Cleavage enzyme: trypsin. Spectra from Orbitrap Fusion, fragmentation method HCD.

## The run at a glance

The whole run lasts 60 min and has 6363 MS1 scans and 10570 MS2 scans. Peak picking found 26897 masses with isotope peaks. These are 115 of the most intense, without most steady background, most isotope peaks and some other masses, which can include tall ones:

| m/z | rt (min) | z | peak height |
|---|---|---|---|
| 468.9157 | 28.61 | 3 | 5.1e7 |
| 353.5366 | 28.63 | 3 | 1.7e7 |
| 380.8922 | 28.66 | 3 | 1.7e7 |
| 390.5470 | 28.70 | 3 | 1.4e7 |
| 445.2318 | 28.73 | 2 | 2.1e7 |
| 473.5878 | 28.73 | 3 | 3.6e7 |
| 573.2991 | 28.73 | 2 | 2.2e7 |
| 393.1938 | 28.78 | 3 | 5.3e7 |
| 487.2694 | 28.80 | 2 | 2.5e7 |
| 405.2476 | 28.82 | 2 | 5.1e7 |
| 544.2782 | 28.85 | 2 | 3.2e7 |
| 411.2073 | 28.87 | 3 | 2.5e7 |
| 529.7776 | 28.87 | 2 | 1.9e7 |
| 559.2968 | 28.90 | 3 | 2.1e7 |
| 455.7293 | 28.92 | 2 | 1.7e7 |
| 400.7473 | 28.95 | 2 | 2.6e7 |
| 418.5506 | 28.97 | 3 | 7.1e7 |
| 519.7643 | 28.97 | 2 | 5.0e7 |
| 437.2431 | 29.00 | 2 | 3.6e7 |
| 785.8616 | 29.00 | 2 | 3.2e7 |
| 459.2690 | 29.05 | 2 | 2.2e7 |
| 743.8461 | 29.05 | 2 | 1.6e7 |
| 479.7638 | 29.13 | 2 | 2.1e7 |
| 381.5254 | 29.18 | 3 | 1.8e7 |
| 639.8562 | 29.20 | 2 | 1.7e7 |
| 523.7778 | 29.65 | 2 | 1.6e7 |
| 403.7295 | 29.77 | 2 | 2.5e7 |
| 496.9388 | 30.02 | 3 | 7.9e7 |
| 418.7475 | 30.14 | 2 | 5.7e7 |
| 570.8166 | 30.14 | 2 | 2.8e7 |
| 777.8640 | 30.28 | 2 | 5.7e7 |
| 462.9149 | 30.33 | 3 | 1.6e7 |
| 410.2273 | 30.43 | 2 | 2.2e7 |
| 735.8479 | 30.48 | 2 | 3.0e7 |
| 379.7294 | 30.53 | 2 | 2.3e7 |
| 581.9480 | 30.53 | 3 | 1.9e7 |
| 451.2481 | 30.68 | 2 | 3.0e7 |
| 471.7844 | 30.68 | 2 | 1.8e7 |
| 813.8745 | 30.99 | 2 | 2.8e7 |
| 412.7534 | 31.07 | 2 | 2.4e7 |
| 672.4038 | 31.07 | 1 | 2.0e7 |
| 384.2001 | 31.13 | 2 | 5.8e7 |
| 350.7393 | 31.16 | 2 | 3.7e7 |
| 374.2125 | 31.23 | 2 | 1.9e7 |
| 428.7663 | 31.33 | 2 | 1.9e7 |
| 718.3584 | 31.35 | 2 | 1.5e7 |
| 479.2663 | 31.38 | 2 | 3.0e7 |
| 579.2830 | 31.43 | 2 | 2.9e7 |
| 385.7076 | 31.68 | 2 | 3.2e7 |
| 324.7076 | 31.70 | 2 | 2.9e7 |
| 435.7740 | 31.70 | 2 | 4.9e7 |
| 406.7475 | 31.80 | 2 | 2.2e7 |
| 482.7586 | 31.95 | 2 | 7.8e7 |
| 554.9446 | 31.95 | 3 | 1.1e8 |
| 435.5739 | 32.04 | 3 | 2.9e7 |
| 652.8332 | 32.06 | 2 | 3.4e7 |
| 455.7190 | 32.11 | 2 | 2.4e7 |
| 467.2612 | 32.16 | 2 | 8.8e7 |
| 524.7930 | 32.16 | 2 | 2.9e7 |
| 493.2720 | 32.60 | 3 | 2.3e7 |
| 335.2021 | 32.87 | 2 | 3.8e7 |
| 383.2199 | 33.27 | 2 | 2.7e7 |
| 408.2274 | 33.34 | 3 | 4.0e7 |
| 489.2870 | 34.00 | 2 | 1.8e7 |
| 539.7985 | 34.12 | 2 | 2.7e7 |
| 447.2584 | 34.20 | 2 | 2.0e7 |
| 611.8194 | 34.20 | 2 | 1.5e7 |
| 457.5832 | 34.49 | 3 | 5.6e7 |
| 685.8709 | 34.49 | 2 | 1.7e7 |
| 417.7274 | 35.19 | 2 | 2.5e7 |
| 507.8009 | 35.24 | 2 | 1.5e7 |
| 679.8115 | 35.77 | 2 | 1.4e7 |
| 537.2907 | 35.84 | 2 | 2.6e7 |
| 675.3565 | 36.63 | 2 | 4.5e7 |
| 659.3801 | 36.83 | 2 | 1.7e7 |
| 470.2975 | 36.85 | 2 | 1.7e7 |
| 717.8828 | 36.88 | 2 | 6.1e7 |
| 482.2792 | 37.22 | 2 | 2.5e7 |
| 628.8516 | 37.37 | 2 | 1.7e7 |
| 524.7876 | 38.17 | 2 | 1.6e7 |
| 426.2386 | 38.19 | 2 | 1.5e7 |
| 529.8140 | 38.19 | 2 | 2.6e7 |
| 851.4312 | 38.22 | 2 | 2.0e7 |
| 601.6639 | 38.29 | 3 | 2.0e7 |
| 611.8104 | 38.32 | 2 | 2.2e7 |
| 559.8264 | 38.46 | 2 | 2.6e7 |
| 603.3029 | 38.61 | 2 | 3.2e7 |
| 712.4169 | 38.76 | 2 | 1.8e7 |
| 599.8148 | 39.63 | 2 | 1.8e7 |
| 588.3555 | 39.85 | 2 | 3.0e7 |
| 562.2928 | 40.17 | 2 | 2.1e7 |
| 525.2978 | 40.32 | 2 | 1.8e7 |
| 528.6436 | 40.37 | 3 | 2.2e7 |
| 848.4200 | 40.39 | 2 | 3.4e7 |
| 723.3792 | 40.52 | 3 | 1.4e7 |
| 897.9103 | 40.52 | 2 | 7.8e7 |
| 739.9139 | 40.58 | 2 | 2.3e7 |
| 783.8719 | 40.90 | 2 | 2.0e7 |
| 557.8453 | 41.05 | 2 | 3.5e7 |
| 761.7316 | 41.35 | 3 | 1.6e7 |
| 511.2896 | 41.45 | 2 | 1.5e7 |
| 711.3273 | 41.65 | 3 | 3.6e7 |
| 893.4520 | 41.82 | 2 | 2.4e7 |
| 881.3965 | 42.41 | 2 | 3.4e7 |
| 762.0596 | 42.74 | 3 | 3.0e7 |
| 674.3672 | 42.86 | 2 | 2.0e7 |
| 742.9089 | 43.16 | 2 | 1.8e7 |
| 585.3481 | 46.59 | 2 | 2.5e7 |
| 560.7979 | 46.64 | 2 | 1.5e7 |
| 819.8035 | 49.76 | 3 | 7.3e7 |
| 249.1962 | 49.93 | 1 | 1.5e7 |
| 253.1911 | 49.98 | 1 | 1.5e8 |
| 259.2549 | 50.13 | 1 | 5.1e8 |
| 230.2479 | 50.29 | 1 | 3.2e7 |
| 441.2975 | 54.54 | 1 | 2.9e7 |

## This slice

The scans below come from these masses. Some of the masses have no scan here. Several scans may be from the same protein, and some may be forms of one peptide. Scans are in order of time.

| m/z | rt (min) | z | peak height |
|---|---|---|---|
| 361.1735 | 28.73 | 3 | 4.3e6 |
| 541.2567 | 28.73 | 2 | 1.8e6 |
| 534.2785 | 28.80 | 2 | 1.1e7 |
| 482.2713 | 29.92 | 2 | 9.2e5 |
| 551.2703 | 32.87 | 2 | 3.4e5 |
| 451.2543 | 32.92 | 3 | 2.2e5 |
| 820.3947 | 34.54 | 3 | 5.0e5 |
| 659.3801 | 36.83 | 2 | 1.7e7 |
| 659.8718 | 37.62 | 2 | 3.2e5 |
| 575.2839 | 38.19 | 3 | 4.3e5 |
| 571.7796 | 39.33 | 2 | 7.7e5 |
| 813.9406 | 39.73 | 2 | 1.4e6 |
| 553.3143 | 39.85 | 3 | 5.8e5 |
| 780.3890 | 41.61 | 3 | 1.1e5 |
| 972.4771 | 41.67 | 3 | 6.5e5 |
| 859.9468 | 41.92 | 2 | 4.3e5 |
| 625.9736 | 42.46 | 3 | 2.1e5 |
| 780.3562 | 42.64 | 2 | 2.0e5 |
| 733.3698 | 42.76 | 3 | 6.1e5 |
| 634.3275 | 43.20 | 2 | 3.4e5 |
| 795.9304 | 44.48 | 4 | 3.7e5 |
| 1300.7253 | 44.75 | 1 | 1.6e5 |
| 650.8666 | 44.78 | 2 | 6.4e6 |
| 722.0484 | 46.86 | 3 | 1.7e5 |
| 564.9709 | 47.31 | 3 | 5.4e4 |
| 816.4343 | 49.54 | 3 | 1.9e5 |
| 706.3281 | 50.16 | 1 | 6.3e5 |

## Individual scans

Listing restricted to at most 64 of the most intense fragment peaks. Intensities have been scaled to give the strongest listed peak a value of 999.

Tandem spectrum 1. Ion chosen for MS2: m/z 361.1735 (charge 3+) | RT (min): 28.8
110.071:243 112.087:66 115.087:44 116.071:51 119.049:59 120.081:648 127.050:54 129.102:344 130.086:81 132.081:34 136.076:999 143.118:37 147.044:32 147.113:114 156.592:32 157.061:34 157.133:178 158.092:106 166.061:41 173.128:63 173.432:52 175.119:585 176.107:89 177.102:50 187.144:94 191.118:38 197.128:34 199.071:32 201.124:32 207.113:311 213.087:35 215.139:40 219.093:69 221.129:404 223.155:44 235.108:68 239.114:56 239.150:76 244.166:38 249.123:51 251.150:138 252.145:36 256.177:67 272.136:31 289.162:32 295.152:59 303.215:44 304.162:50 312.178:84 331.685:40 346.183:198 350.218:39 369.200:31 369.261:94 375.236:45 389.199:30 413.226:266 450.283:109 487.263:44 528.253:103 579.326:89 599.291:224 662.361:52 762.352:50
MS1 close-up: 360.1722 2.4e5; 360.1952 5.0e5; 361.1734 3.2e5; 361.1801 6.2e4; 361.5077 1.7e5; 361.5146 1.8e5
Peak assignments: 175.12 is y(1); 312.18 is y(2); 156.59 is y(2)++; 413.23 is y(3); 207.11 is y(3)++; 528.25 is y(4); 599.29 is y(5); 762.35 is y(6); 249.12 is b(2); 158.09 is y(1)-NH3; 295.15 is y(2)-NH3; 221.13 is a(2); 235.11 is internal AY; 239.11 is internal TH; 110.07 is imm(H); 112.09 is imm(R-NH3); 120.08 is imm(F); 136.08 is imm(Y)
Top candidate: TFAYADTHR
P(correct): 99%

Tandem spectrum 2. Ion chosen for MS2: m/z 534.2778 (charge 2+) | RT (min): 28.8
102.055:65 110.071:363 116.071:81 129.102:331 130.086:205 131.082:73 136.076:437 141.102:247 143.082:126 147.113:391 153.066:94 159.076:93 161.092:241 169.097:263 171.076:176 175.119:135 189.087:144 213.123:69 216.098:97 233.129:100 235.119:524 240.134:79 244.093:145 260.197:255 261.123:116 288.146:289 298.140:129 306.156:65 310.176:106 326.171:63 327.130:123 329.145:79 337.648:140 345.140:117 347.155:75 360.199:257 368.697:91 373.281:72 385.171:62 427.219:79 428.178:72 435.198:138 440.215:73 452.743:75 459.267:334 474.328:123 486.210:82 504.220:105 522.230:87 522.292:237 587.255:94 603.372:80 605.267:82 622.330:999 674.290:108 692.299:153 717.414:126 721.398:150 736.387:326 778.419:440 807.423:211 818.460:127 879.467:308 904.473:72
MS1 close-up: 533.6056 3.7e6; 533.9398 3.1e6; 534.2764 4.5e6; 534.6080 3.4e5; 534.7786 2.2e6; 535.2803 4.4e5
Peak assignments: 175.12 is y(1); 360.20 is y(3); 459.27 is y(4); 622.33 is y(5); 721.40 is y(6); 778.42 is y(7); 879.47 is y(8); 189.09 is b(2); 347.16 is b(4); 171.08 is b(2)-H2O; 329.15 is b(4)-H2O; 161.09 is a(2); 136.08 is imm(Y)
Top candidate: TSTGVYVANR
P(correct): 99%

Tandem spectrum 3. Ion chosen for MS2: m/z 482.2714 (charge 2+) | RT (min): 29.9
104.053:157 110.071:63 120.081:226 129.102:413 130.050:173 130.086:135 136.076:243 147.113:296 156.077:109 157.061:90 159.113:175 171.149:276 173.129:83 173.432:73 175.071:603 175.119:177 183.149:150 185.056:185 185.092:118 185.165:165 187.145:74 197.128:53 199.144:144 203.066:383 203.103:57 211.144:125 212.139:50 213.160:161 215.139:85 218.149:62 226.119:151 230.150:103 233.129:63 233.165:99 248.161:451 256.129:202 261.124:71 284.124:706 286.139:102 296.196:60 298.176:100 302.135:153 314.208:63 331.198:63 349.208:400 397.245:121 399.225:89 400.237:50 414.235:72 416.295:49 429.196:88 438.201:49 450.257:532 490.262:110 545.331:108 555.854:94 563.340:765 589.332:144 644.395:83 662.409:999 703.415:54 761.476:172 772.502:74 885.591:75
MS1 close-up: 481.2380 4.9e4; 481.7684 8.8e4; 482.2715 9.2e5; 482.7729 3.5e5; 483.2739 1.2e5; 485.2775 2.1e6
Peak assignments: 147.11 is y(1); 248.16 is y(2); 349.21 is y(3); 450.26 is y(4); 563.34 is y(5); 662.41 is y(6); 761.48 is y(7); 203.07 is b(2); 302.14 is b(3); 129.10 is y(1)-H2O; 130.09 is y(1)-NH3; 230.15 is y(2)-H2O; 331.20 is y(3)-H2O; 545.33 is y(5)-H2O; 644.40 is y(6)-H2O; 185.06 is b(2)-H2O; 284.12 is b(3)-H2O; 175.07 is a(2); 171.15 is internal VV-CO; 185.09 is internal TT-H2O; 185.17 is internal VL-CO; 187.15 is internal LT-CO; 197.13 is internal LT-H2O; 199.14 is internal VV; 203.10 is internal TT; 213.16 is internal VL; 215.14 is internal LT; 296.20 is internal VLT-H2O; 314.21 is internal VLT
Top candidate: DSVVLTTTK
P(correct): 99%

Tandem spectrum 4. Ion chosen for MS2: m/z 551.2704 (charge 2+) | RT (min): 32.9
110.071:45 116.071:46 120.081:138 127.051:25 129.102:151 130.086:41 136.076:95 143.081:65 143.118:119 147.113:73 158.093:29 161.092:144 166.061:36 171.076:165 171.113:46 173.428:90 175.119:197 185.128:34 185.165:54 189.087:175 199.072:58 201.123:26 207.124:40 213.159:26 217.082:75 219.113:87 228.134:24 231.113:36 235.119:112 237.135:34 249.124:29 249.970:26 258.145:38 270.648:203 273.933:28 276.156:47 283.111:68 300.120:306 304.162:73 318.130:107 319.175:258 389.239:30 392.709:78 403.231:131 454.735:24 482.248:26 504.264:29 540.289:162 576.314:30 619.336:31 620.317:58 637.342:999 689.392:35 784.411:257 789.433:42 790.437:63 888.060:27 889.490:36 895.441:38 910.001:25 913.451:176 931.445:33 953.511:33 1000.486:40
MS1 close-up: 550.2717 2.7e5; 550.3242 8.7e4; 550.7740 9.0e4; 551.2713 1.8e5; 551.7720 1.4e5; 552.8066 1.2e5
Peak assignments: 175.12 is y(1); 304.16 is y(2); 403.23 is y(3); 540.29 is y(4); 270.65 is y(4)++; 637.34 is y(5); 319.18 is y(5)++; 784.41 is y(6); 392.71 is y(6)++; 913.45 is y(7); 1000.49 is y(8); 189.09 is b(2); 318.13 is b(3); 158.09 is y(1)-NH3; 619.34 is y(5)-H2O; 620.32 is y(5)-NH3; 895.44 is y(7)-H2O; 171.08 is b(2)-H2O; 300.12 is b(3)-H2O; 161.09 is a(2); 199.07 is internal SE-H2O; 207.12 is internal PH-CO; 217.08 is internal SE; 235.12 is internal PH; 237.14 is internal HV; 110.07 is imm(H); 120.08 is imm(F)
Top candidate: TSEFPHVER
P(correct): 99%

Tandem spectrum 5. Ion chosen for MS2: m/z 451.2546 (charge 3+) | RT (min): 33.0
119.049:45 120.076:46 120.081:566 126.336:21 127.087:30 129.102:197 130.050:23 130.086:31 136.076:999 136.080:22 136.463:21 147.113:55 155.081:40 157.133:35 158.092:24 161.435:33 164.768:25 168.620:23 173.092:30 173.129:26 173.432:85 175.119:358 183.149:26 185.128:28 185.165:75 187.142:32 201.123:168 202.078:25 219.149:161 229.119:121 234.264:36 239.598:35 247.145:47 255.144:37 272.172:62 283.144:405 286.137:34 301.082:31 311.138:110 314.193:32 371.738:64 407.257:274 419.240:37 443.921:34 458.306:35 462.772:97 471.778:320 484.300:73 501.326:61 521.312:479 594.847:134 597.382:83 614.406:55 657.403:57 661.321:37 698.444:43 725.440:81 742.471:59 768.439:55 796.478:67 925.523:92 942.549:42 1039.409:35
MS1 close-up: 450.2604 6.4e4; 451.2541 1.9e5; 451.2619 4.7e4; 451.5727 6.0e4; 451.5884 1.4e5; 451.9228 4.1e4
Peak assignments: 175.12 is y(1); 501.33 is y(4); 614.41 is y(5); 742.47 is y(7); 371.74 is y(7)++; 407.26 is y(8)++; 942.55 is y(9); 471.78 is y(9)++; 521.31 is y(10)++; 594.85 is y(11)++; 311.14 is b(2); 158.09 is y(1)-NH3; 314.19 is y(2)-NH3; 484.30 is y(4)-NH3; 597.38 is y(5)-NH3; 725.44 is y(7)-NH3; 796.48 is y(8)-NH3; 925.52 is y(9)-NH3; 462.77 is y(9)-H2O++; 283.14 is a(2); 157.13 is internal AI-CO; 185.13 is internal AI; 201.12 is internal VE-CO; 219.15 is internal FV-CO; 229.12 is internal VE; 247.15 is internal FV; 120.08 is imm(F); 136.08 is imm(Y)
Top candidate: YFVEAGAIAVRR
P(correct): 99%

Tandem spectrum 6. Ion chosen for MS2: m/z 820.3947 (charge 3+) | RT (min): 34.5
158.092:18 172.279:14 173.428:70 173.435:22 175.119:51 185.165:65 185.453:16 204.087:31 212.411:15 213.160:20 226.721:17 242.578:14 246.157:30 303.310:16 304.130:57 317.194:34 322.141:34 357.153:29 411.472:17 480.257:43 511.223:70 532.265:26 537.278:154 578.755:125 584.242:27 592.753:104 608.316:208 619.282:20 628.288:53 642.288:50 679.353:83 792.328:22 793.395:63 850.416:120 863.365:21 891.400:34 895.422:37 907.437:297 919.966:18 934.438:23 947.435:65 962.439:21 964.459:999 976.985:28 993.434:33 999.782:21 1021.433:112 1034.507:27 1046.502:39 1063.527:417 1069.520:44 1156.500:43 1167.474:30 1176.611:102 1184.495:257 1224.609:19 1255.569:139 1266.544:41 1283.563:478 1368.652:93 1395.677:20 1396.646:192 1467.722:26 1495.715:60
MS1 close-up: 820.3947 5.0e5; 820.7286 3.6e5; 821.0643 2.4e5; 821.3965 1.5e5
Peak assignments: 175.12 is y(1); 246.16 is y(2); 317.19 is y(3); 480.26 is y(4); 537.28 is y(5); 608.32 is y(6); 679.35 is y(7); 793.40 is y(8); 850.42 is y(9); 907.44 is y(10); 964.46 is y(11); 1063.53 is y(12); 532.27 is y(12)++; 1176.61 is y(13); 976.99 is y(19)++; 1069.52 is y(21)++; 322.14 is b(3); 1021.43 is b(9); 511.22 is b(9)++; 1184.50 is b(10); 592.75 is b(10)++; 1283.56 is b(11); 642.29 is b(11)++; 1396.65 is b(12); 1495.72 is b(13); 158.09 is y(1)-NH3; 947.44 is y(11)-NH3; 1046.50 is y(12)-NH3; 304.13 is b(3)-H2O; 1167.47 is b(10)-NH3; 584.24 is b(10)-NH3++; 1266.54 is b(11)-NH3; 993.43 is a(9); 1156.50 is a(10); 1255.57 is a(11); 1368.65 is a(12); 1467.72 is a(13); 185.17 is internal VI-CO; 213.16 is internal VI
Top candidate: SSFANDNREYVIVGGGNAAGYAAR
P(correct): 99%

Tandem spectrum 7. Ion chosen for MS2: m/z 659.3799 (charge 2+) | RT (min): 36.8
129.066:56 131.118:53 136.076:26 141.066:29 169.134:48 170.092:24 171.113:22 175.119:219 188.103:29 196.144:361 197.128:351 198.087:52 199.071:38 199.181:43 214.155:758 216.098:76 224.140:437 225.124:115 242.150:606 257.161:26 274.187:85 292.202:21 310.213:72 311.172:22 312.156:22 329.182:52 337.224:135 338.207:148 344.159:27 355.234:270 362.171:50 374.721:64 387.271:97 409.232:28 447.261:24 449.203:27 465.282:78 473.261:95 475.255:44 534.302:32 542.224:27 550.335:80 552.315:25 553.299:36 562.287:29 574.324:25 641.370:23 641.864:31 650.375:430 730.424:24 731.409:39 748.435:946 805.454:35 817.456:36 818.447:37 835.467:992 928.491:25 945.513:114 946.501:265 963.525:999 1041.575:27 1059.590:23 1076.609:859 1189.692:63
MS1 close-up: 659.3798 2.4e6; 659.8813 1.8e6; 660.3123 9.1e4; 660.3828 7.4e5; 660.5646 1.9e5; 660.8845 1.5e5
Peak assignments: 175.12 is y(1); 274.19 is y(2); 387.27 is y(3); 550.34 is y(4); 748.44 is y(6); 374.72 is y(6)++; 835.47 is y(7); 963.53 is y(8); 1076.61 is y(9); 1189.69 is y(10); 242.15 is b(2); 355.23 is b(3); 257.16 is y(2)-NH3; 730.42 is y(6)-H2O; 731.41 is y(6)-NH3; 817.46 is y(7)-H2O; 818.45 is y(7)-NH3; 409.23 is y(7)-H2O++; 945.51 is y(8)-H2O; 946.50 is y(8)-NH3; 473.26 is y(8)-H2O++; 1059.59 is y(9)-NH3; 224.14 is b(2)-H2O; 225.12 is b(2)-NH3; 337.22 is b(3)-H2O; 338.21 is b(3)-NH3; 465.28 is b(4)-H2O; 552.32 is b(5)-H2O; 553.30 is b(5)-NH3; 214.16 is a(2); 650.38 is parent-H2O++; 188.10 is internal QS-CO; 198.09 is internal QS-H2O; 216.10 is internal QS; 311.17 is internal IQS-H2O; 329.18 is internal IQS; 344.16 is internal PTY-H2O; 362.17 is internal PTY; 449.20 is internal SPTY; 475.26 is internal PTYI; 574.32 is internal PTYIV; 136.08 is imm(Y)
Top candidate: QLIQSPTYIVR
P(correct): 99%

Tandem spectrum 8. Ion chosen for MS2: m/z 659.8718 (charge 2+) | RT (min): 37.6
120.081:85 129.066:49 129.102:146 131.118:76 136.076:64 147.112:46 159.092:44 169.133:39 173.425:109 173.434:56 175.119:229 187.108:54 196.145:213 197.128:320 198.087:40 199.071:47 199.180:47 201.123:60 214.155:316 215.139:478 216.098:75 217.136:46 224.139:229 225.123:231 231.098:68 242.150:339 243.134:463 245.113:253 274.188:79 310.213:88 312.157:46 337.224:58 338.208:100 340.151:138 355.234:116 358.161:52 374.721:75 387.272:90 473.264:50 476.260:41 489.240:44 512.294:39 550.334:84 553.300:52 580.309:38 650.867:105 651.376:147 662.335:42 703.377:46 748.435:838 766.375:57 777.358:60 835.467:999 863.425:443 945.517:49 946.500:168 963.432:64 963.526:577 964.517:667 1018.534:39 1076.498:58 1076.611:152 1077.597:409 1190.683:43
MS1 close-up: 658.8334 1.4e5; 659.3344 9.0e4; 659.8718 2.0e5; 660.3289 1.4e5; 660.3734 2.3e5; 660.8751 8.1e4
Relative to scan 7, this peptide measures about 0.98 Da heavier. The peaks in common include that scan's b(3), y(1), y(2), y(3), y(4), y(6), y(6)++ and y(7). Shifted by that mass: that scan's y(8) to 964.52, y(9) to 1077.60, y(10) to 1190.68.
Peak assignments: 175.12 is y(1); 274.19 is y(2); 387.27 is y(3); 550.33 is y(4); 651.38 is y(5); 748.44 is y(6); 374.72 is y(6)++; 835.47 is y(7); 964.52 is y(8); 1077.60 is y(9); 1190.68 is y(10); 242.15 is b(2); 355.23 is b(3); 946.50 is y(8)-H2O; 224.14 is b(2)-H2O; 225.12 is b(2)-NH3; 337.22 is b(3)-H2O; 338.21 is b(3)-NH3; 553.30 is b(5)-H2O; 214.16 is a(2); 650.87 is parent-H2O++; 215.14 is internal IQ[Deamidated]-CO; 243.13 is internal IQ[Deamidated]; 136.08 is imm(Y)
Top candidate: QLIQ[Deamidated]SPTYIVR
P(correct): 95%

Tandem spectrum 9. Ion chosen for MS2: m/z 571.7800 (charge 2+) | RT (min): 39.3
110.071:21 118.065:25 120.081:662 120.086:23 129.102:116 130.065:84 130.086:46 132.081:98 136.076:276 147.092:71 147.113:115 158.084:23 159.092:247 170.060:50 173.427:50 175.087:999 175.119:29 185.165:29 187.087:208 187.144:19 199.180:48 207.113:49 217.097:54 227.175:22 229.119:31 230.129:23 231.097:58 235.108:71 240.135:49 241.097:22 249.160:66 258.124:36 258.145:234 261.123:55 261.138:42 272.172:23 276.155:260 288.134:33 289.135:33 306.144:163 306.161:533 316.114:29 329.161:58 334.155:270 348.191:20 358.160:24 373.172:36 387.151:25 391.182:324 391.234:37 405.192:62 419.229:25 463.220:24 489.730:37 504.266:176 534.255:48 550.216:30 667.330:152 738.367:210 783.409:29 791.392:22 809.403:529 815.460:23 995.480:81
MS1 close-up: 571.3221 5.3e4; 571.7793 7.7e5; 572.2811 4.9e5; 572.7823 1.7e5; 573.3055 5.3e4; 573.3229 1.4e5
Peak assignments: 147.11 is y(1); 276.16 is y(2); 391.18 is y(3); 504.27 is y(4); 667.33 is y(5); 738.37 is y(6); 809.40 is y(7); 995.48 is y(8); 334.16 is b(2); 405.19 is b(3); 129.10 is y(1)-H2O; 130.09 is y(1)-NH3; 258.15 is y(2)-H2O; 373.17 is y(3)-H2O; 791.39 is y(7)-H2O; 489.73 is y(8)-NH3++; 306.16 is a(2); 207.11 is internal AY-CO; 229.12 is internal ID; 230.13 is internal WA-CO; 235.11 is internal AY; 258.12 is internal WA; 306.14 is internal AAY; 329.16 is internal WAA; 348.19 is internal AYI; 358.16 is internal IDE; 419.23 is internal AAYI; 463.22 is internal AYID; 120.08 is imm(F); 136.08 is imm(Y); 159.09 is imm(W)
Top candidate: FWAAYIDEK
P(correct): 99%

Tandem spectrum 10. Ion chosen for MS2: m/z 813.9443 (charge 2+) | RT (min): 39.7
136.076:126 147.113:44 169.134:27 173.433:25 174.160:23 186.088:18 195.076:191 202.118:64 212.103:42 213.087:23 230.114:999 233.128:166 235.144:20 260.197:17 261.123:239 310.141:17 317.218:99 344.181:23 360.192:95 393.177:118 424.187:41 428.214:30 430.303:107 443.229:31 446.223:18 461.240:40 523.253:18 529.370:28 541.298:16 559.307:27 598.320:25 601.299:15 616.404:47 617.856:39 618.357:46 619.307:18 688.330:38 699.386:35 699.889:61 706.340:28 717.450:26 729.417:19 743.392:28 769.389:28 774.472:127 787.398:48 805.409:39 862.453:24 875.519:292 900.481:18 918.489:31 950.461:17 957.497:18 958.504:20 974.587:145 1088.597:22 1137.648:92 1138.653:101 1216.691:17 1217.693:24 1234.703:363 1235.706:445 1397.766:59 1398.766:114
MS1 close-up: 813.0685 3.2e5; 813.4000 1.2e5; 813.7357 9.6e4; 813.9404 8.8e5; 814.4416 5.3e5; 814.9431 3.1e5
Peak assignments: 147.11 is y(1); 260.20 is y(2); 317.22 is y(3); 430.30 is y(4); 529.37 is y(5); 616.40 is y(6); 717.45 is y(7); 774.47 is y(8); 875.52 is y(9); 974.59 is y(10); 1137.65 is y(11); 1234.70 is y(12); 617.86 is y(12)++; 1397.77 is y(13); 699.39 is y(13)++; 230.11 is b(2); 393.18 is b(3); 1216.69 is y(12)-H2O; 212.10 is b(2)-H2O; 213.09 is b(2)-NH3; 202.12 is a(2); 233.13 is internal YP-CO; 261.12 is internal YP; 360.19 is internal PYV; 424.19 is internal YPY; 461.24 is internal PYVT; 523.25 is internal YPYV; 619.31 is internal PYVTGT; 136.08 is imm(Y); 618.36 is y(12)++ iso1; 1138.65 is y(11) iso1; 1217.69 is y(12)-H2O iso1; 1235.71 is y(12) iso1
Top candidate: TQYPYVTGTSVIGIK
P(correct): 99%

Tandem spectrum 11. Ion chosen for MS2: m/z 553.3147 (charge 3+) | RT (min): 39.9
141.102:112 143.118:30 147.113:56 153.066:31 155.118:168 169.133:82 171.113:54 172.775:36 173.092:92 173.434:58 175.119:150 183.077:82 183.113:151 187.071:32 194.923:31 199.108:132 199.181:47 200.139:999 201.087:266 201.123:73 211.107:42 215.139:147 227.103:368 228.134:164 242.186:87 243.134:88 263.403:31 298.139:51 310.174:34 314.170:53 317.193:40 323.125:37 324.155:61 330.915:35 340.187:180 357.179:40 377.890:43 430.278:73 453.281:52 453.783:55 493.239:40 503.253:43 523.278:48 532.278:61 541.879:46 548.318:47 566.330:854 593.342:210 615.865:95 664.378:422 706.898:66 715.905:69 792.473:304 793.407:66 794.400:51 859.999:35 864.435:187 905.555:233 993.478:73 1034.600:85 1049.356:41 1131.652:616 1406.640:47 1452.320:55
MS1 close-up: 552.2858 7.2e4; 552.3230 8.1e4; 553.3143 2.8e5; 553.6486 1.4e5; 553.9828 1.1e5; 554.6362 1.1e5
Peak assignments: 175.12 is y(1); 317.19 is y(3); 430.28 is y(4); 593.34 is y(5); 664.38 is y(6); 792.47 is y(7); 905.56 is y(8); 453.28 is y(8)++; 1034.60 is y(9); 1131.65 is y(10); 566.33 is y(10)++; 615.87 is y(11)++; 715.91 is y(13)++; 228.13 is b(2); 357.18 is b(3); 706.90 is b(13)++; 211.11 is b(2)-NH3; 200.14 is a(2); 143.12 is internal AV-CO; 171.11 is internal AV; 173.09 is internal EA-CO; 183.08 is internal EA-H2O; 199.11 is internal PE-CO; 201.09 is internal EA; 215.14 is internal IE-CO; 227.10 is internal PE; 242.19 is internal LK; 243.13 is internal IE; 314.17 is internal IEA; 340.19 is internal PEL; 453.78 is y(8)++ iso1
Top candidate: NIEAVPELKAYLAAR
P(correct): 99%

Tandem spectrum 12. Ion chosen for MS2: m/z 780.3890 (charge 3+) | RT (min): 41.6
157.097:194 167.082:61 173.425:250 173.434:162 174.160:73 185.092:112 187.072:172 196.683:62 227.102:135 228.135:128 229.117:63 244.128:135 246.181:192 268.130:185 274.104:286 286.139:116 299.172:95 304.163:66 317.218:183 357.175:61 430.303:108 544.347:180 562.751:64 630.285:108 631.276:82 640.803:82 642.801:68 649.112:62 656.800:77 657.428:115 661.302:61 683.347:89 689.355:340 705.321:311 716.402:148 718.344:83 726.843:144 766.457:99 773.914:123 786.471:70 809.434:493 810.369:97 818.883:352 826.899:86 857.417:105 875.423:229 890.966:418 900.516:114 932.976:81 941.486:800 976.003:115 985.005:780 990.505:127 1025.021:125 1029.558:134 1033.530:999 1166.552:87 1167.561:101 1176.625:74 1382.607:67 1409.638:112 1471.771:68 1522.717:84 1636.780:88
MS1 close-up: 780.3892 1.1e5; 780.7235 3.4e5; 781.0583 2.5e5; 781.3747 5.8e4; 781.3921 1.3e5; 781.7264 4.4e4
Peak assignments: 246.18 is y(2); 317.22 is y(3); 430.30 is y(4); 544.35 is y(5); 657.43 is y(6); 786.47 is y(7); 900.52 is y(8); 1029.56 is y(9); 1176.63 is y(10); 716.40 is y(12)++; 773.91 is y(13)++; 809.43 is y(14)++; 890.97 is y(15)++; 941.49 is y(16)++; 985.01 is y(17)++; 1033.53 is y(18)++; 689.36 is y(18)+++; 274.10 is b(3); 932.98 is y(16)-NH3++; 976.00 is y(17)-H2O++; 1025.02 is y(18)-NH3++; 157.10 is internal PS-CO; 167.08 is internal PS-H2O; 185.09 is internal PS; 187.07 is internal GE; 227.10 is internal EP; 228.14 is internal IN; 268.13 is internal PST-H2O; 286.14 is internal PST; 299.17 is internal NLA; 357.18 is internal NEI
Top candidate: SGEPSTYADRVFENEINLAVK
P(correct): 99%

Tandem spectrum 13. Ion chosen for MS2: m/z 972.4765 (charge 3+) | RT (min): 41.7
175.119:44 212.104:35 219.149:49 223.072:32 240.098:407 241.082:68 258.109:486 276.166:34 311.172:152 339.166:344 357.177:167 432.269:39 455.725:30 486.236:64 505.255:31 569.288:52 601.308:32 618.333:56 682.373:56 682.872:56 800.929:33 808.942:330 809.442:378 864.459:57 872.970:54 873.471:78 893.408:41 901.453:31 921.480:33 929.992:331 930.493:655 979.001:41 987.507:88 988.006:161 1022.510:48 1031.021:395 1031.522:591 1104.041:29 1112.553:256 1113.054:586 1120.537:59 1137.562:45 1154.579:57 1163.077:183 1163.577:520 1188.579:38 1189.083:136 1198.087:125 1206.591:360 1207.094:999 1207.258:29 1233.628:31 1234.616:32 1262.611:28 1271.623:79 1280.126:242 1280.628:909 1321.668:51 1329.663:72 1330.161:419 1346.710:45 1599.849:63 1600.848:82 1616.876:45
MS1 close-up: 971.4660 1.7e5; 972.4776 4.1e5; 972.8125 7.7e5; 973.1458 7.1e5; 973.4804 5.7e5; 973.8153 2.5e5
Peak assignments: 175.12 is y(1); 276.17 is y(2); 432.27 is y(3); 618.33 is y(5); 455.73 is y(7)++; 505.26 is y(8)++; 1137.56 is y(9); 569.29 is y(9)++; 682.37 is y(11)++; 1616.88 is y(14); 808.94 is y(14)++; 872.97 is y(15)++; 929.99 is y(16)++; 987.51 is y(17)++; 1031.02 is y(18)++; 1112.55 is y(19)++; 1163.08 is y(20)++; 1206.59 is y(21)++; 1280.13 is y(22)++; 1329.66 is y(23)++; 258.11 is b(2); 357.18 is b(3); 601.31 is y(5)-NH3; 893.41 is y(7)-NH3; 1120.54 is y(9)-NH3; 1233.63 is y(10)-NH3; 1346.71 is y(11)-NH3; 1599.85 is y(14)-NH3; 864.46 is y(15)-NH3++; 921.48 is y(16)-NH3++; 979.00 is y(17)-NH3++; 1022.51 is y(18)-NH3++; 1104.04 is y(19)-NH3++; 1198.09 is y(21)-NH3++; 1271.62 is y(22)-NH3++; 240.10 is b(2)-H2O; 241.08 is b(2)-NH3; 339.17 is b(3)-H2O; 486.24 is b(4)-H2O; 682.87 is y(11)++ iso1; 809.44 is y(14)++ iso1; 873.47 is y(15)++ iso1; 930.49 is y(16)++ iso1; 988.01 is y(17)++ iso1; 1031.52 is y(18)++ iso1; 1113.05 is y(19)++ iso1; 1207.09 is y(21)++ iso1; 1600.85 is y(14)-NH3 iso1
Top candidate: EQVFSTYSDNQPGVLIQVYEGERTR
P(correct): 99%

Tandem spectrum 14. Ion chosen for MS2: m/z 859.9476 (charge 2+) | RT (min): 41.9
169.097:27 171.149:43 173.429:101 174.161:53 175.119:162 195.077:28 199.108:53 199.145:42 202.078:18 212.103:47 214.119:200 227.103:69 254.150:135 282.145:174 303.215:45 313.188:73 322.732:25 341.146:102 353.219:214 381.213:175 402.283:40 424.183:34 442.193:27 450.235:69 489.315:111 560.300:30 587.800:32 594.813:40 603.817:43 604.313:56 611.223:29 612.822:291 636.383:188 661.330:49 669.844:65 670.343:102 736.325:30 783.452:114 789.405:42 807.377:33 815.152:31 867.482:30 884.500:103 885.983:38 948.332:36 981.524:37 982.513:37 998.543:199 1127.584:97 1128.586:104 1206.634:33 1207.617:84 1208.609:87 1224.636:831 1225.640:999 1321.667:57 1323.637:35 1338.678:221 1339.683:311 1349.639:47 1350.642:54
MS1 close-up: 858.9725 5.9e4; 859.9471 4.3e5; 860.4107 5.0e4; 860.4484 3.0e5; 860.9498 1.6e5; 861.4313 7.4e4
Peak assignments: 175.12 is y(1); 303.22 is y(2); 402.28 is y(3); 489.32 is y(4); 636.38 is y(5); 783.45 is y(6); 884.50 is y(7); 998.54 is y(8); 1127.58 is y(9); 1224.64 is y(10); 612.82 is y(10)++; 1338.68 is y(11); 669.84 is y(11)++; 282.15 is b(3); 381.21 is b(4); 981.52 is y(8)-NH3; 1206.63 is y(10)-H2O; 1207.62 is y(10)-NH3; 603.82 is y(10)-H2O++; 604.31 is y(10)-NH3++; 661.33 is y(11)-NH3++; 254.15 is a(3); 353.22 is a(4); 171.15 is internal VV-CO; 199.11 is internal PE-CO; 199.15 is internal VV; 212.10 is internal NP; 214.12 is internal VN; 227.10 is internal PE; 313.19 is internal VVN; 341.15 is internal NPE; 442.19 is internal PENT; 736.33 is internal PENTFF; 670.34 is y(11)++ iso1; 1128.59 is y(9) iso1; 1225.64 is y(10) iso1; 1339.68 is y(11) iso1
Top candidate: [Gln->pyro-Glu]-QAVVNPENTFFSVKR
P(correct): 99%

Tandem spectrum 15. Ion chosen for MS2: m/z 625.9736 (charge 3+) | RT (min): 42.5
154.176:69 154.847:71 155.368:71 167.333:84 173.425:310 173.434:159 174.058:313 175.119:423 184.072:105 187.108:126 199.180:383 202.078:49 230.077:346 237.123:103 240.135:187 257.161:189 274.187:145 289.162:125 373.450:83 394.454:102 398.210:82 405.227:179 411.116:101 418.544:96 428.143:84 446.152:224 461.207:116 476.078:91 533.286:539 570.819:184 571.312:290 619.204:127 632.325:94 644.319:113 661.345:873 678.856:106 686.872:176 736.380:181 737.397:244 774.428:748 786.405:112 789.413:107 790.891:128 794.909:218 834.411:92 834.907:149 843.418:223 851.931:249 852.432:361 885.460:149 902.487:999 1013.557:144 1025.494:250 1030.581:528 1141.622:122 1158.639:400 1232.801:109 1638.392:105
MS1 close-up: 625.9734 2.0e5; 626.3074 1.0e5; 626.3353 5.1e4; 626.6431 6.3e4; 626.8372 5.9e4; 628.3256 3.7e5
Peak assignments: 175.12 is y(1); 274.19 is y(2); 405.23 is y(3); 533.29 is y(4); 661.35 is y(5); 774.43 is y(6); 902.49 is y(7); 1030.58 is y(8); 1158.64 is y(9); 686.87 is y(11)++; 737.40 is y(12)++; 794.91 is y(13)++; 851.93 is y(14)++; 174.06 is b(1); 619.20 is b(5); 257.16 is y(2)-NH3; 644.32 is y(5)-NH3; 885.46 is y(7)-NH3; 1013.56 is y(8)-NH3; 1141.62 is y(9)-NH3; 571.31 is y(9)-NH3++; 843.42 is y(14)-NH3++; 230.08 is internal ND; 446.15 is internal NDTD; 852.43 is y(14)++ iso1
Top candidate: [Acetyl]-MNDTDVQKQIQQMVR
P(correct): 99%

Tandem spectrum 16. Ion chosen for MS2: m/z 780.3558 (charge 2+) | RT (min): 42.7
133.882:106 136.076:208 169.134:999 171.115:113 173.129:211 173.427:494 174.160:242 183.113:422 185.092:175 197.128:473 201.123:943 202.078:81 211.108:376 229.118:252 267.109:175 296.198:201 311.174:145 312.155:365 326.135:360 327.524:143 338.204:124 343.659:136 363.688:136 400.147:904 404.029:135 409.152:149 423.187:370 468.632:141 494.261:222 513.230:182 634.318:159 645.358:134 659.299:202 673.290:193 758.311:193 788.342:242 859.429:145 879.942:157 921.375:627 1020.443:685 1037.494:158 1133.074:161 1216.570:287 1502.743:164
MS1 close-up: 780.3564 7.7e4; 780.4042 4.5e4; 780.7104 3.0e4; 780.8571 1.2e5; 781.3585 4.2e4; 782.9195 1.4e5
Peak assignments: 400.15 is y(3); 513.23 is y(4); 758.31 is y(6); 921.38 is y(7); 1020.44 is y(8); 1216.57 is y(10); 229.12 is b(2); 211.11 is b(2)-H2O; 326.14 is b(3)-H2O; 423.19 is b(4)-H2O; 201.12 is a(2); 169.13 is internal PV-CO; 197.13 is internal PV; 267.11 is internal HE; 296.20 is internal PVV; 312.16 is internal VDP; 409.15 is internal YNM; 136.08 is imm(Y)
Top candidate: EVDPVVYNMLHED
P(correct): 99%

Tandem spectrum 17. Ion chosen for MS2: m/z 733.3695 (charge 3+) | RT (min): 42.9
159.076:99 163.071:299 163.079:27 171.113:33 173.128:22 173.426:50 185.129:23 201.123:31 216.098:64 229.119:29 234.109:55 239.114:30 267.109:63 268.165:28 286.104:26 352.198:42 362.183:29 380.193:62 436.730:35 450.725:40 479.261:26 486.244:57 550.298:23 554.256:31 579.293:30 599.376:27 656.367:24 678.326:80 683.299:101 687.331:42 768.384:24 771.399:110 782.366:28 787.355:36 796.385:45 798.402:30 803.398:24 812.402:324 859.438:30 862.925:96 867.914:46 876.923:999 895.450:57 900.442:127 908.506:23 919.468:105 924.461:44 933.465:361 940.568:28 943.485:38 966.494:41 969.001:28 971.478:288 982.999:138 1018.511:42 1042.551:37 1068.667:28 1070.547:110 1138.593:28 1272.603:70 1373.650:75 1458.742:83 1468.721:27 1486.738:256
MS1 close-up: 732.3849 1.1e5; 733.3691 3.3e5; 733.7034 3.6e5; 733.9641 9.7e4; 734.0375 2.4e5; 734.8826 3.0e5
Peak assignments: 163.07 is y(2); 234.11 is y(3); 185.13 is b(2); 656.37 is b(6); 771.40 is b(7); 900.44 is b(8); 450.73 is b(8)++; 971.48 is b(9); 486.24 is b(9)++; 1070.55 is b(10); 579.29 is b(11)++; 1272.60 is b(12); 1373.65 is b(13); 687.33 is b(13)++; 1486.74 is b(14); 812.40 is b(15)++; 876.92 is b(16)++; 933.47 is b(17)++; 983.00 is b(18)++; 1018.51 is b(19)++; 216.10 is y(3)-H2O; 678.33 is b(13)-H2O++; 1468.72 is b(14)-H2O; 803.40 is b(15)-H2O++; 867.91 is b(16)-H2O++; 924.46 is b(17)-H2O++; 943.49 is a(9); 1042.55 is a(10); 1458.74 is a(14); 159.08 is internal AS; 171.11 is internal AV; 239.11 is internal HE-CO; 267.11 is internal HE; 352.20 is internal TIH; 362.18 is internal IHE-H2O; 380.19 is internal IHE; 479.26 is internal HEIV
Top candidate: LAVRSEDEAVSDTIHEIVASG
P(correct): 99%

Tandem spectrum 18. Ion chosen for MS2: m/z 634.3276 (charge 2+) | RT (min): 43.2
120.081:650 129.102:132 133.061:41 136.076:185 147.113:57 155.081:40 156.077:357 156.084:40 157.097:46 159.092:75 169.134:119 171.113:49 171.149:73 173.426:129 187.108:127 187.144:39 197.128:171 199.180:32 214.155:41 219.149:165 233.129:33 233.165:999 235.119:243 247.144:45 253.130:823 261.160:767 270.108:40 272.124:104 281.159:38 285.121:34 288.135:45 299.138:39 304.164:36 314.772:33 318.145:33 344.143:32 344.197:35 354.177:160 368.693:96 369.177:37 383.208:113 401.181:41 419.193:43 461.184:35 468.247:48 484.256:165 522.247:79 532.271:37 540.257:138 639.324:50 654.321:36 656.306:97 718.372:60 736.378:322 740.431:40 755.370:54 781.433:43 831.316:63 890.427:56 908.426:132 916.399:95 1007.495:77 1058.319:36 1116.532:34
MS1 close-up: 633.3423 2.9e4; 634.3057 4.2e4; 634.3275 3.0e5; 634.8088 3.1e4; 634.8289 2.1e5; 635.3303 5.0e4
Peak assignments: 156.08 is y(1); 253.13 is y(2); 354.18 is y(3); 540.26 is y(4); 639.32 is y(5); 736.38 is y(6); 368.69 is y(6)++; 908.43 is y(8); 1007.50 is y(9); 261.16 is b(2); 235.12 is y(2)-H2O; 522.25 is y(4)-H2O; 718.37 is y(6)-H2O; 233.17 is a(2); 129.10 is internal VG-CO; 157.10 is internal VG; 169.13 is internal PV-CO; 197.13 is internal PV; 219.15 is internal FV-CO; 247.14 is internal FV; 270.11 is internal GDP; 272.12 is internal VGD; 288.14 is internal WT; 304.16 is internal FVG; 369.18 is internal VGDP; 383.21 is internal PVW; 419.19 is internal FVGD; 484.26 is internal PVWT; 120.08 is imm(F); 159.09 is imm(W)
Top candidate: LFVGDPVWTPH
P(correct): 99%

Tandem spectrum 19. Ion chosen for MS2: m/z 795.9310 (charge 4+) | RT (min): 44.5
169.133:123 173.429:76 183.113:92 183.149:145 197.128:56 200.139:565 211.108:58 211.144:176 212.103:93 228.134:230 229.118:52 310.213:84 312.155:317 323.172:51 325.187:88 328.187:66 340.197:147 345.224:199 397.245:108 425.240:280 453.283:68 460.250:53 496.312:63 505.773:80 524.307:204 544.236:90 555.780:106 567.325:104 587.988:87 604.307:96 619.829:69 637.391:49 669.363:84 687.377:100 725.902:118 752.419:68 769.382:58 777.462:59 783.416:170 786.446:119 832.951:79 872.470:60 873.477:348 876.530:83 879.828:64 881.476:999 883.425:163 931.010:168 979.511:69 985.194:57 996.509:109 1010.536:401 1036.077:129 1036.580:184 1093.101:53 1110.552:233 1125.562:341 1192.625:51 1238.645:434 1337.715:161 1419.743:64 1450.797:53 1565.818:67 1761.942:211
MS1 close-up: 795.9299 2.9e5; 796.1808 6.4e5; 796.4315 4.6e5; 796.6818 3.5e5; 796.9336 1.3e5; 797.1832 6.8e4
Peak assignments: 345.22 is y(3); 460.25 is y(4); 687.38 is y(6); 786.45 is y(7); 873.48 is y(8); 1010.54 is y(9); 505.77 is y(9)++; 1125.56 is y(10); 1238.65 is y(11); 619.83 is y(11)++; 1337.72 is y(12); 669.36 is y(12)++; 1450.80 is y(13); 725.90 is y(13)++; 1565.82 is y(14); 783.42 is y(14)++; 832.95 is y(15)++; 1761.94 is y(16); 881.48 is y(16)++; 587.99 is y(16)+++; 931.01 is y(17)++; 1036.08 is y(19)++; 1093.10 is y(20)++; 879.83 is y(24)+++; 985.19 is y(27)+++; 228.13 is b(2); 544.24 is b(5); 883.43 is b(8); 996.51 is b(9); 1110.55 is b(10); 555.78 is b(10)++; 604.31 is b(11)++; 872.47 is y(16)-H2O++; 211.11 is b(2)-NH3; 200.14 is a(2); 169.13 is internal VP-CO; 183.15 is internal PL-CO; 197.13 is internal VP; 211.14 is internal PL; 212.10 is internal PN; 229.12 is internal DL; 310.21 is internal PLV; 312.16 is internal PVD; 325.19 is internal INP; 328.19 is internal VDL; 340.20 is internal PNK; 425.24 is internal PVDL; 453.28 is internal PNKI; 524.31 is internal PVDLV; 567.33 is internal PNKIN; 637.39 is internal PVDLVI; 1036.58 is y(19)++ iso1
Top candidate: NLNSDPNKINPLVPVDLVIDHSVQVDVAR
P(correct): 99%

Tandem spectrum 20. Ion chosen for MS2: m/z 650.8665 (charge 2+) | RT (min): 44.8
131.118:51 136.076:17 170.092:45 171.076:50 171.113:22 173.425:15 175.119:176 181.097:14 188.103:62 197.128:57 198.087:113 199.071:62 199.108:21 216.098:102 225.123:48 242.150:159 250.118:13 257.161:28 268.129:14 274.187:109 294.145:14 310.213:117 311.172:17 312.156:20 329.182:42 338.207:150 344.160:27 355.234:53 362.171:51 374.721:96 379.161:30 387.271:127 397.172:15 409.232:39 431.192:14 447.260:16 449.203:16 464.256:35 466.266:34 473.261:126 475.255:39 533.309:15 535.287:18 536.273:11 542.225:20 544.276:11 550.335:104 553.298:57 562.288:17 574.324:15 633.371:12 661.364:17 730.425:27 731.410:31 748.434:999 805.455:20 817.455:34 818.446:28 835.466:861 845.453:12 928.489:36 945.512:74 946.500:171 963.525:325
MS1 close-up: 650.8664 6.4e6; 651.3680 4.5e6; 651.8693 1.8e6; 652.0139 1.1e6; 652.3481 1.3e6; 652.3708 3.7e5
Relative to scan 7, the neutral mass is about 17.03 Da lighter. Recurring here: scan 7's y(1), y(2), y(3), y(4), y(6), y(6)++, y(7) and y(8). Moved by the same mass: that scan's b(2) to 225.12, b(3) to 338.21.
Peak assignments: 175.12 is y(1); 274.19 is y(2); 387.27 is y(3); 550.34 is y(4); 748.43 is y(6); 374.72 is y(6)++; 835.47 is y(7); 963.53 is y(8); 225.12 is b(2); 338.21 is b(3); 466.27 is b(4); 553.30 is b(5); 257.16 is y(2)-NH3; 533.31 is y(4)-NH3; 633.37 is y(5)-H2O; 730.43 is y(6)-H2O; 731.41 is y(6)-NH3; 817.46 is y(7)-H2O; 818.45 is y(7)-NH3; 409.23 is y(7)-H2O++; 945.51 is y(8)-H2O; 946.50 is y(8)-NH3; 473.26 is y(8)-H2O++; 535.29 is b(5)-H2O; 536.27 is b(5)-NH3; 197.13 is a(2); 310.21 is a(3); 171.11 is internal PT-CO; 181.10 is internal PT-H2O; 188.10 is internal QS-CO; 198.09 is internal QS-H2O; 199.11 is internal PT; 216.10 is internal QS; 242.15 is internal IQ; 311.17 is internal IQS-H2O; 329.18 is internal IQS; 344.16 is internal PTY-H2O; 355.23 is internal LIQ; 362.17 is internal PTY; 449.20 is internal SPTY; 475.26 is internal PTYI; 574.32 is internal PTYIV; 136.08 is imm(Y)
Top candidate: [Gln->pyro-Glu]-QLIQSPTYIVR
P(correct): 99%

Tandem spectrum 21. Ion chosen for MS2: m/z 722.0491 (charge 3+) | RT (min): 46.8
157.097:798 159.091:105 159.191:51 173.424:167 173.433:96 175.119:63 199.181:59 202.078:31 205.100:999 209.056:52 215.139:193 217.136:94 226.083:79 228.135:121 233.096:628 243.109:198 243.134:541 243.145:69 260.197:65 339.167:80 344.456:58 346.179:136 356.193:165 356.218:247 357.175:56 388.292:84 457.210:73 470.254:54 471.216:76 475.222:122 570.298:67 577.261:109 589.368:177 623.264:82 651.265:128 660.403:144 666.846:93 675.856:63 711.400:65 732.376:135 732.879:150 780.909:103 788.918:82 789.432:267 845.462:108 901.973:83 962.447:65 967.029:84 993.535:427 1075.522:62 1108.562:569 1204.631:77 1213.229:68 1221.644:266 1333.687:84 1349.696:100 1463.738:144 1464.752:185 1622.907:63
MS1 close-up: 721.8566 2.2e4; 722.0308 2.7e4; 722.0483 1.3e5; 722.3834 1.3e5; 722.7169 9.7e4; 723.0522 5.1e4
Peak assignments: 260.20 is y(2); 388.29 is y(3); 589.37 is y(5); 660.40 is y(6); 993.54 is y(9); 1108.56 is y(10); 1221.64 is y(11); 1349.70 is y(12); 1463.74 is y(13); 732.38 is y(13)++; 788.92 is y(14)++; 845.46 is y(15)++; 233.10 is b(2); 346.18 is b(3); 475.22 is b(4); 666.85 is y(12)-NH3++; 457.21 is b(4)-H2O; 570.30 is b(5)-H2O; 205.10 is a(2); 215.14 is internal LE-CO; 228.14 is internal LN; 243.11 is internal NQ; 243.13 is internal LE; 243.15 is internal NK; 356.19 is internal LNQ; 356.22 is internal LEL; 357.18 is internal QLD; 471.22 is internal NQLD; 732.88 is y(13)++ iso1; 1464.75 is y(13) iso1
Top candidate: TMLELLNQLDGFEASNKIK
P(correct): 99%

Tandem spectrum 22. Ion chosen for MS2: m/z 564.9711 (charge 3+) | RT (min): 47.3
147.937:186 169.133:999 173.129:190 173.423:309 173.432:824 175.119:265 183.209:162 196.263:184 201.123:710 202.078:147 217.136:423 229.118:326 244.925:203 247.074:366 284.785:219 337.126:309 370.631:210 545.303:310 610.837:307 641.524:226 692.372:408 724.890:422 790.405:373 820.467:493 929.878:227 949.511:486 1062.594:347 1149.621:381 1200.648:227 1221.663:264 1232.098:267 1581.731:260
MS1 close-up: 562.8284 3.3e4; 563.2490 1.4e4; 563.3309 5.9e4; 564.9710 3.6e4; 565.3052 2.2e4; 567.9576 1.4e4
Peak assignments: 175.12 is y(1); 545.30 is y(4); 692.37 is y(5); 820.47 is y(6); 949.51 is y(7); 1062.59 is y(8); 1149.62 is y(9); 610.84 is y(10)++; 724.89 is y(12)++; 790.41 is y(13)++; 217.14 is a(2)
Top candidate: IMDIASLEKFLQER
P(correct): 99%

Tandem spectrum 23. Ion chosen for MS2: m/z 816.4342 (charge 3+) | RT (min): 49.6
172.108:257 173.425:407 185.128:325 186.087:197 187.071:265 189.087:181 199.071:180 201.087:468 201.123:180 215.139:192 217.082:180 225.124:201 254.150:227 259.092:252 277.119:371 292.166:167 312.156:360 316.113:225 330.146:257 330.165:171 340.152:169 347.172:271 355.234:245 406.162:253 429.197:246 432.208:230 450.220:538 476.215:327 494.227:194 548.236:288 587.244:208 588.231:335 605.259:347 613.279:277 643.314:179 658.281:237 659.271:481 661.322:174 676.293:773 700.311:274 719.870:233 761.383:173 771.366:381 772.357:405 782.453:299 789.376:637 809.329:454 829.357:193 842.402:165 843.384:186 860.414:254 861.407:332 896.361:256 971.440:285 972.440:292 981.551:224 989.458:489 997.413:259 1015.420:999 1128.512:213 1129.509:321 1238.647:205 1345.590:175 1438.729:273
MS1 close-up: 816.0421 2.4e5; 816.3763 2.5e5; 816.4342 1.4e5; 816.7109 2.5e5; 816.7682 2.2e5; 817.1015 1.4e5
Peak assignments: 782.45 is y(7); 981.55 is y(9); 1238.65 is y(11); 1438.73 is y(13); 719.87 is y(13)++; 186.09 is b(2); 201.12 is y(2)-NH3
Top candidate: GQN[Deamidated]GIQLLLAAEQEAQHIVNTAK
P(correct): 40%

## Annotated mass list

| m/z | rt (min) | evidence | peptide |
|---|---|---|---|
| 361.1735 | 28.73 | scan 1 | TFAYADTHR |
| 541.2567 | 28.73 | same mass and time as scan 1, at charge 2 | TFAYADTHR |
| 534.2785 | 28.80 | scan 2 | TSTGVYVANR |
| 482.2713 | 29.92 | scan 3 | DSVVLTTTK |
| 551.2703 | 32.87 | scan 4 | TSEFPHVER |
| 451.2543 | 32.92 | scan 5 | YFVEAGAIAVRR |
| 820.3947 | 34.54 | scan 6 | SSFANDNREYVIVGGGNAAGYAAR |
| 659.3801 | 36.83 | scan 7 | QLIQSPTYIVR |
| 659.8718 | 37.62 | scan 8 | QLIQ[Deamidated]SPTYIVR |
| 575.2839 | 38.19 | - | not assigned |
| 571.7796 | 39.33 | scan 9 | FWAAYIDEK |
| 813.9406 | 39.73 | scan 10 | TQYPYVTGTSVIGIK |
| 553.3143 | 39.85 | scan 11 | NIEAVPELKAYLAAR |
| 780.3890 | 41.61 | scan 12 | SGEPSTYADRVFENEINLAVK |
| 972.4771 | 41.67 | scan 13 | EQVFSTYSDNQPGVLIQVYEGERTR |
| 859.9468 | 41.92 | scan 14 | [Gln->pyro-Glu]-QAVVNPENTFFSVKR |
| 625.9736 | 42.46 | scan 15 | [Acetyl]-MNDTDVQKQIQQMVR |
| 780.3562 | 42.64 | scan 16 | EVDPVVYNMLHED |
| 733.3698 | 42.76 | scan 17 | LAVRSEDEAVSDTIHEIVASG |
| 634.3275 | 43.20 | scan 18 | LFVGDPVWTPH |
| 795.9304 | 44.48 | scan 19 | NLNSDPNKINPLVPVDLVIDHSVQVDVAR |
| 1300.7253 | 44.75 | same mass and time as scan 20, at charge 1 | [Gln->pyro-Glu]-QLIQSPTYIVR |
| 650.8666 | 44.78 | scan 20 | [Gln->pyro-Glu]-QLIQSPTYIVR |
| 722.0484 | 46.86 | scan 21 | TMLELLNQLDGFEASNKIK |
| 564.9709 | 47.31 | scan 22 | IMDIASLEKFLQER |
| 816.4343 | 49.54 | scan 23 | GQN[Deamidated]GIQLLLAAEQEAQHIVNTAK (only a guess) |
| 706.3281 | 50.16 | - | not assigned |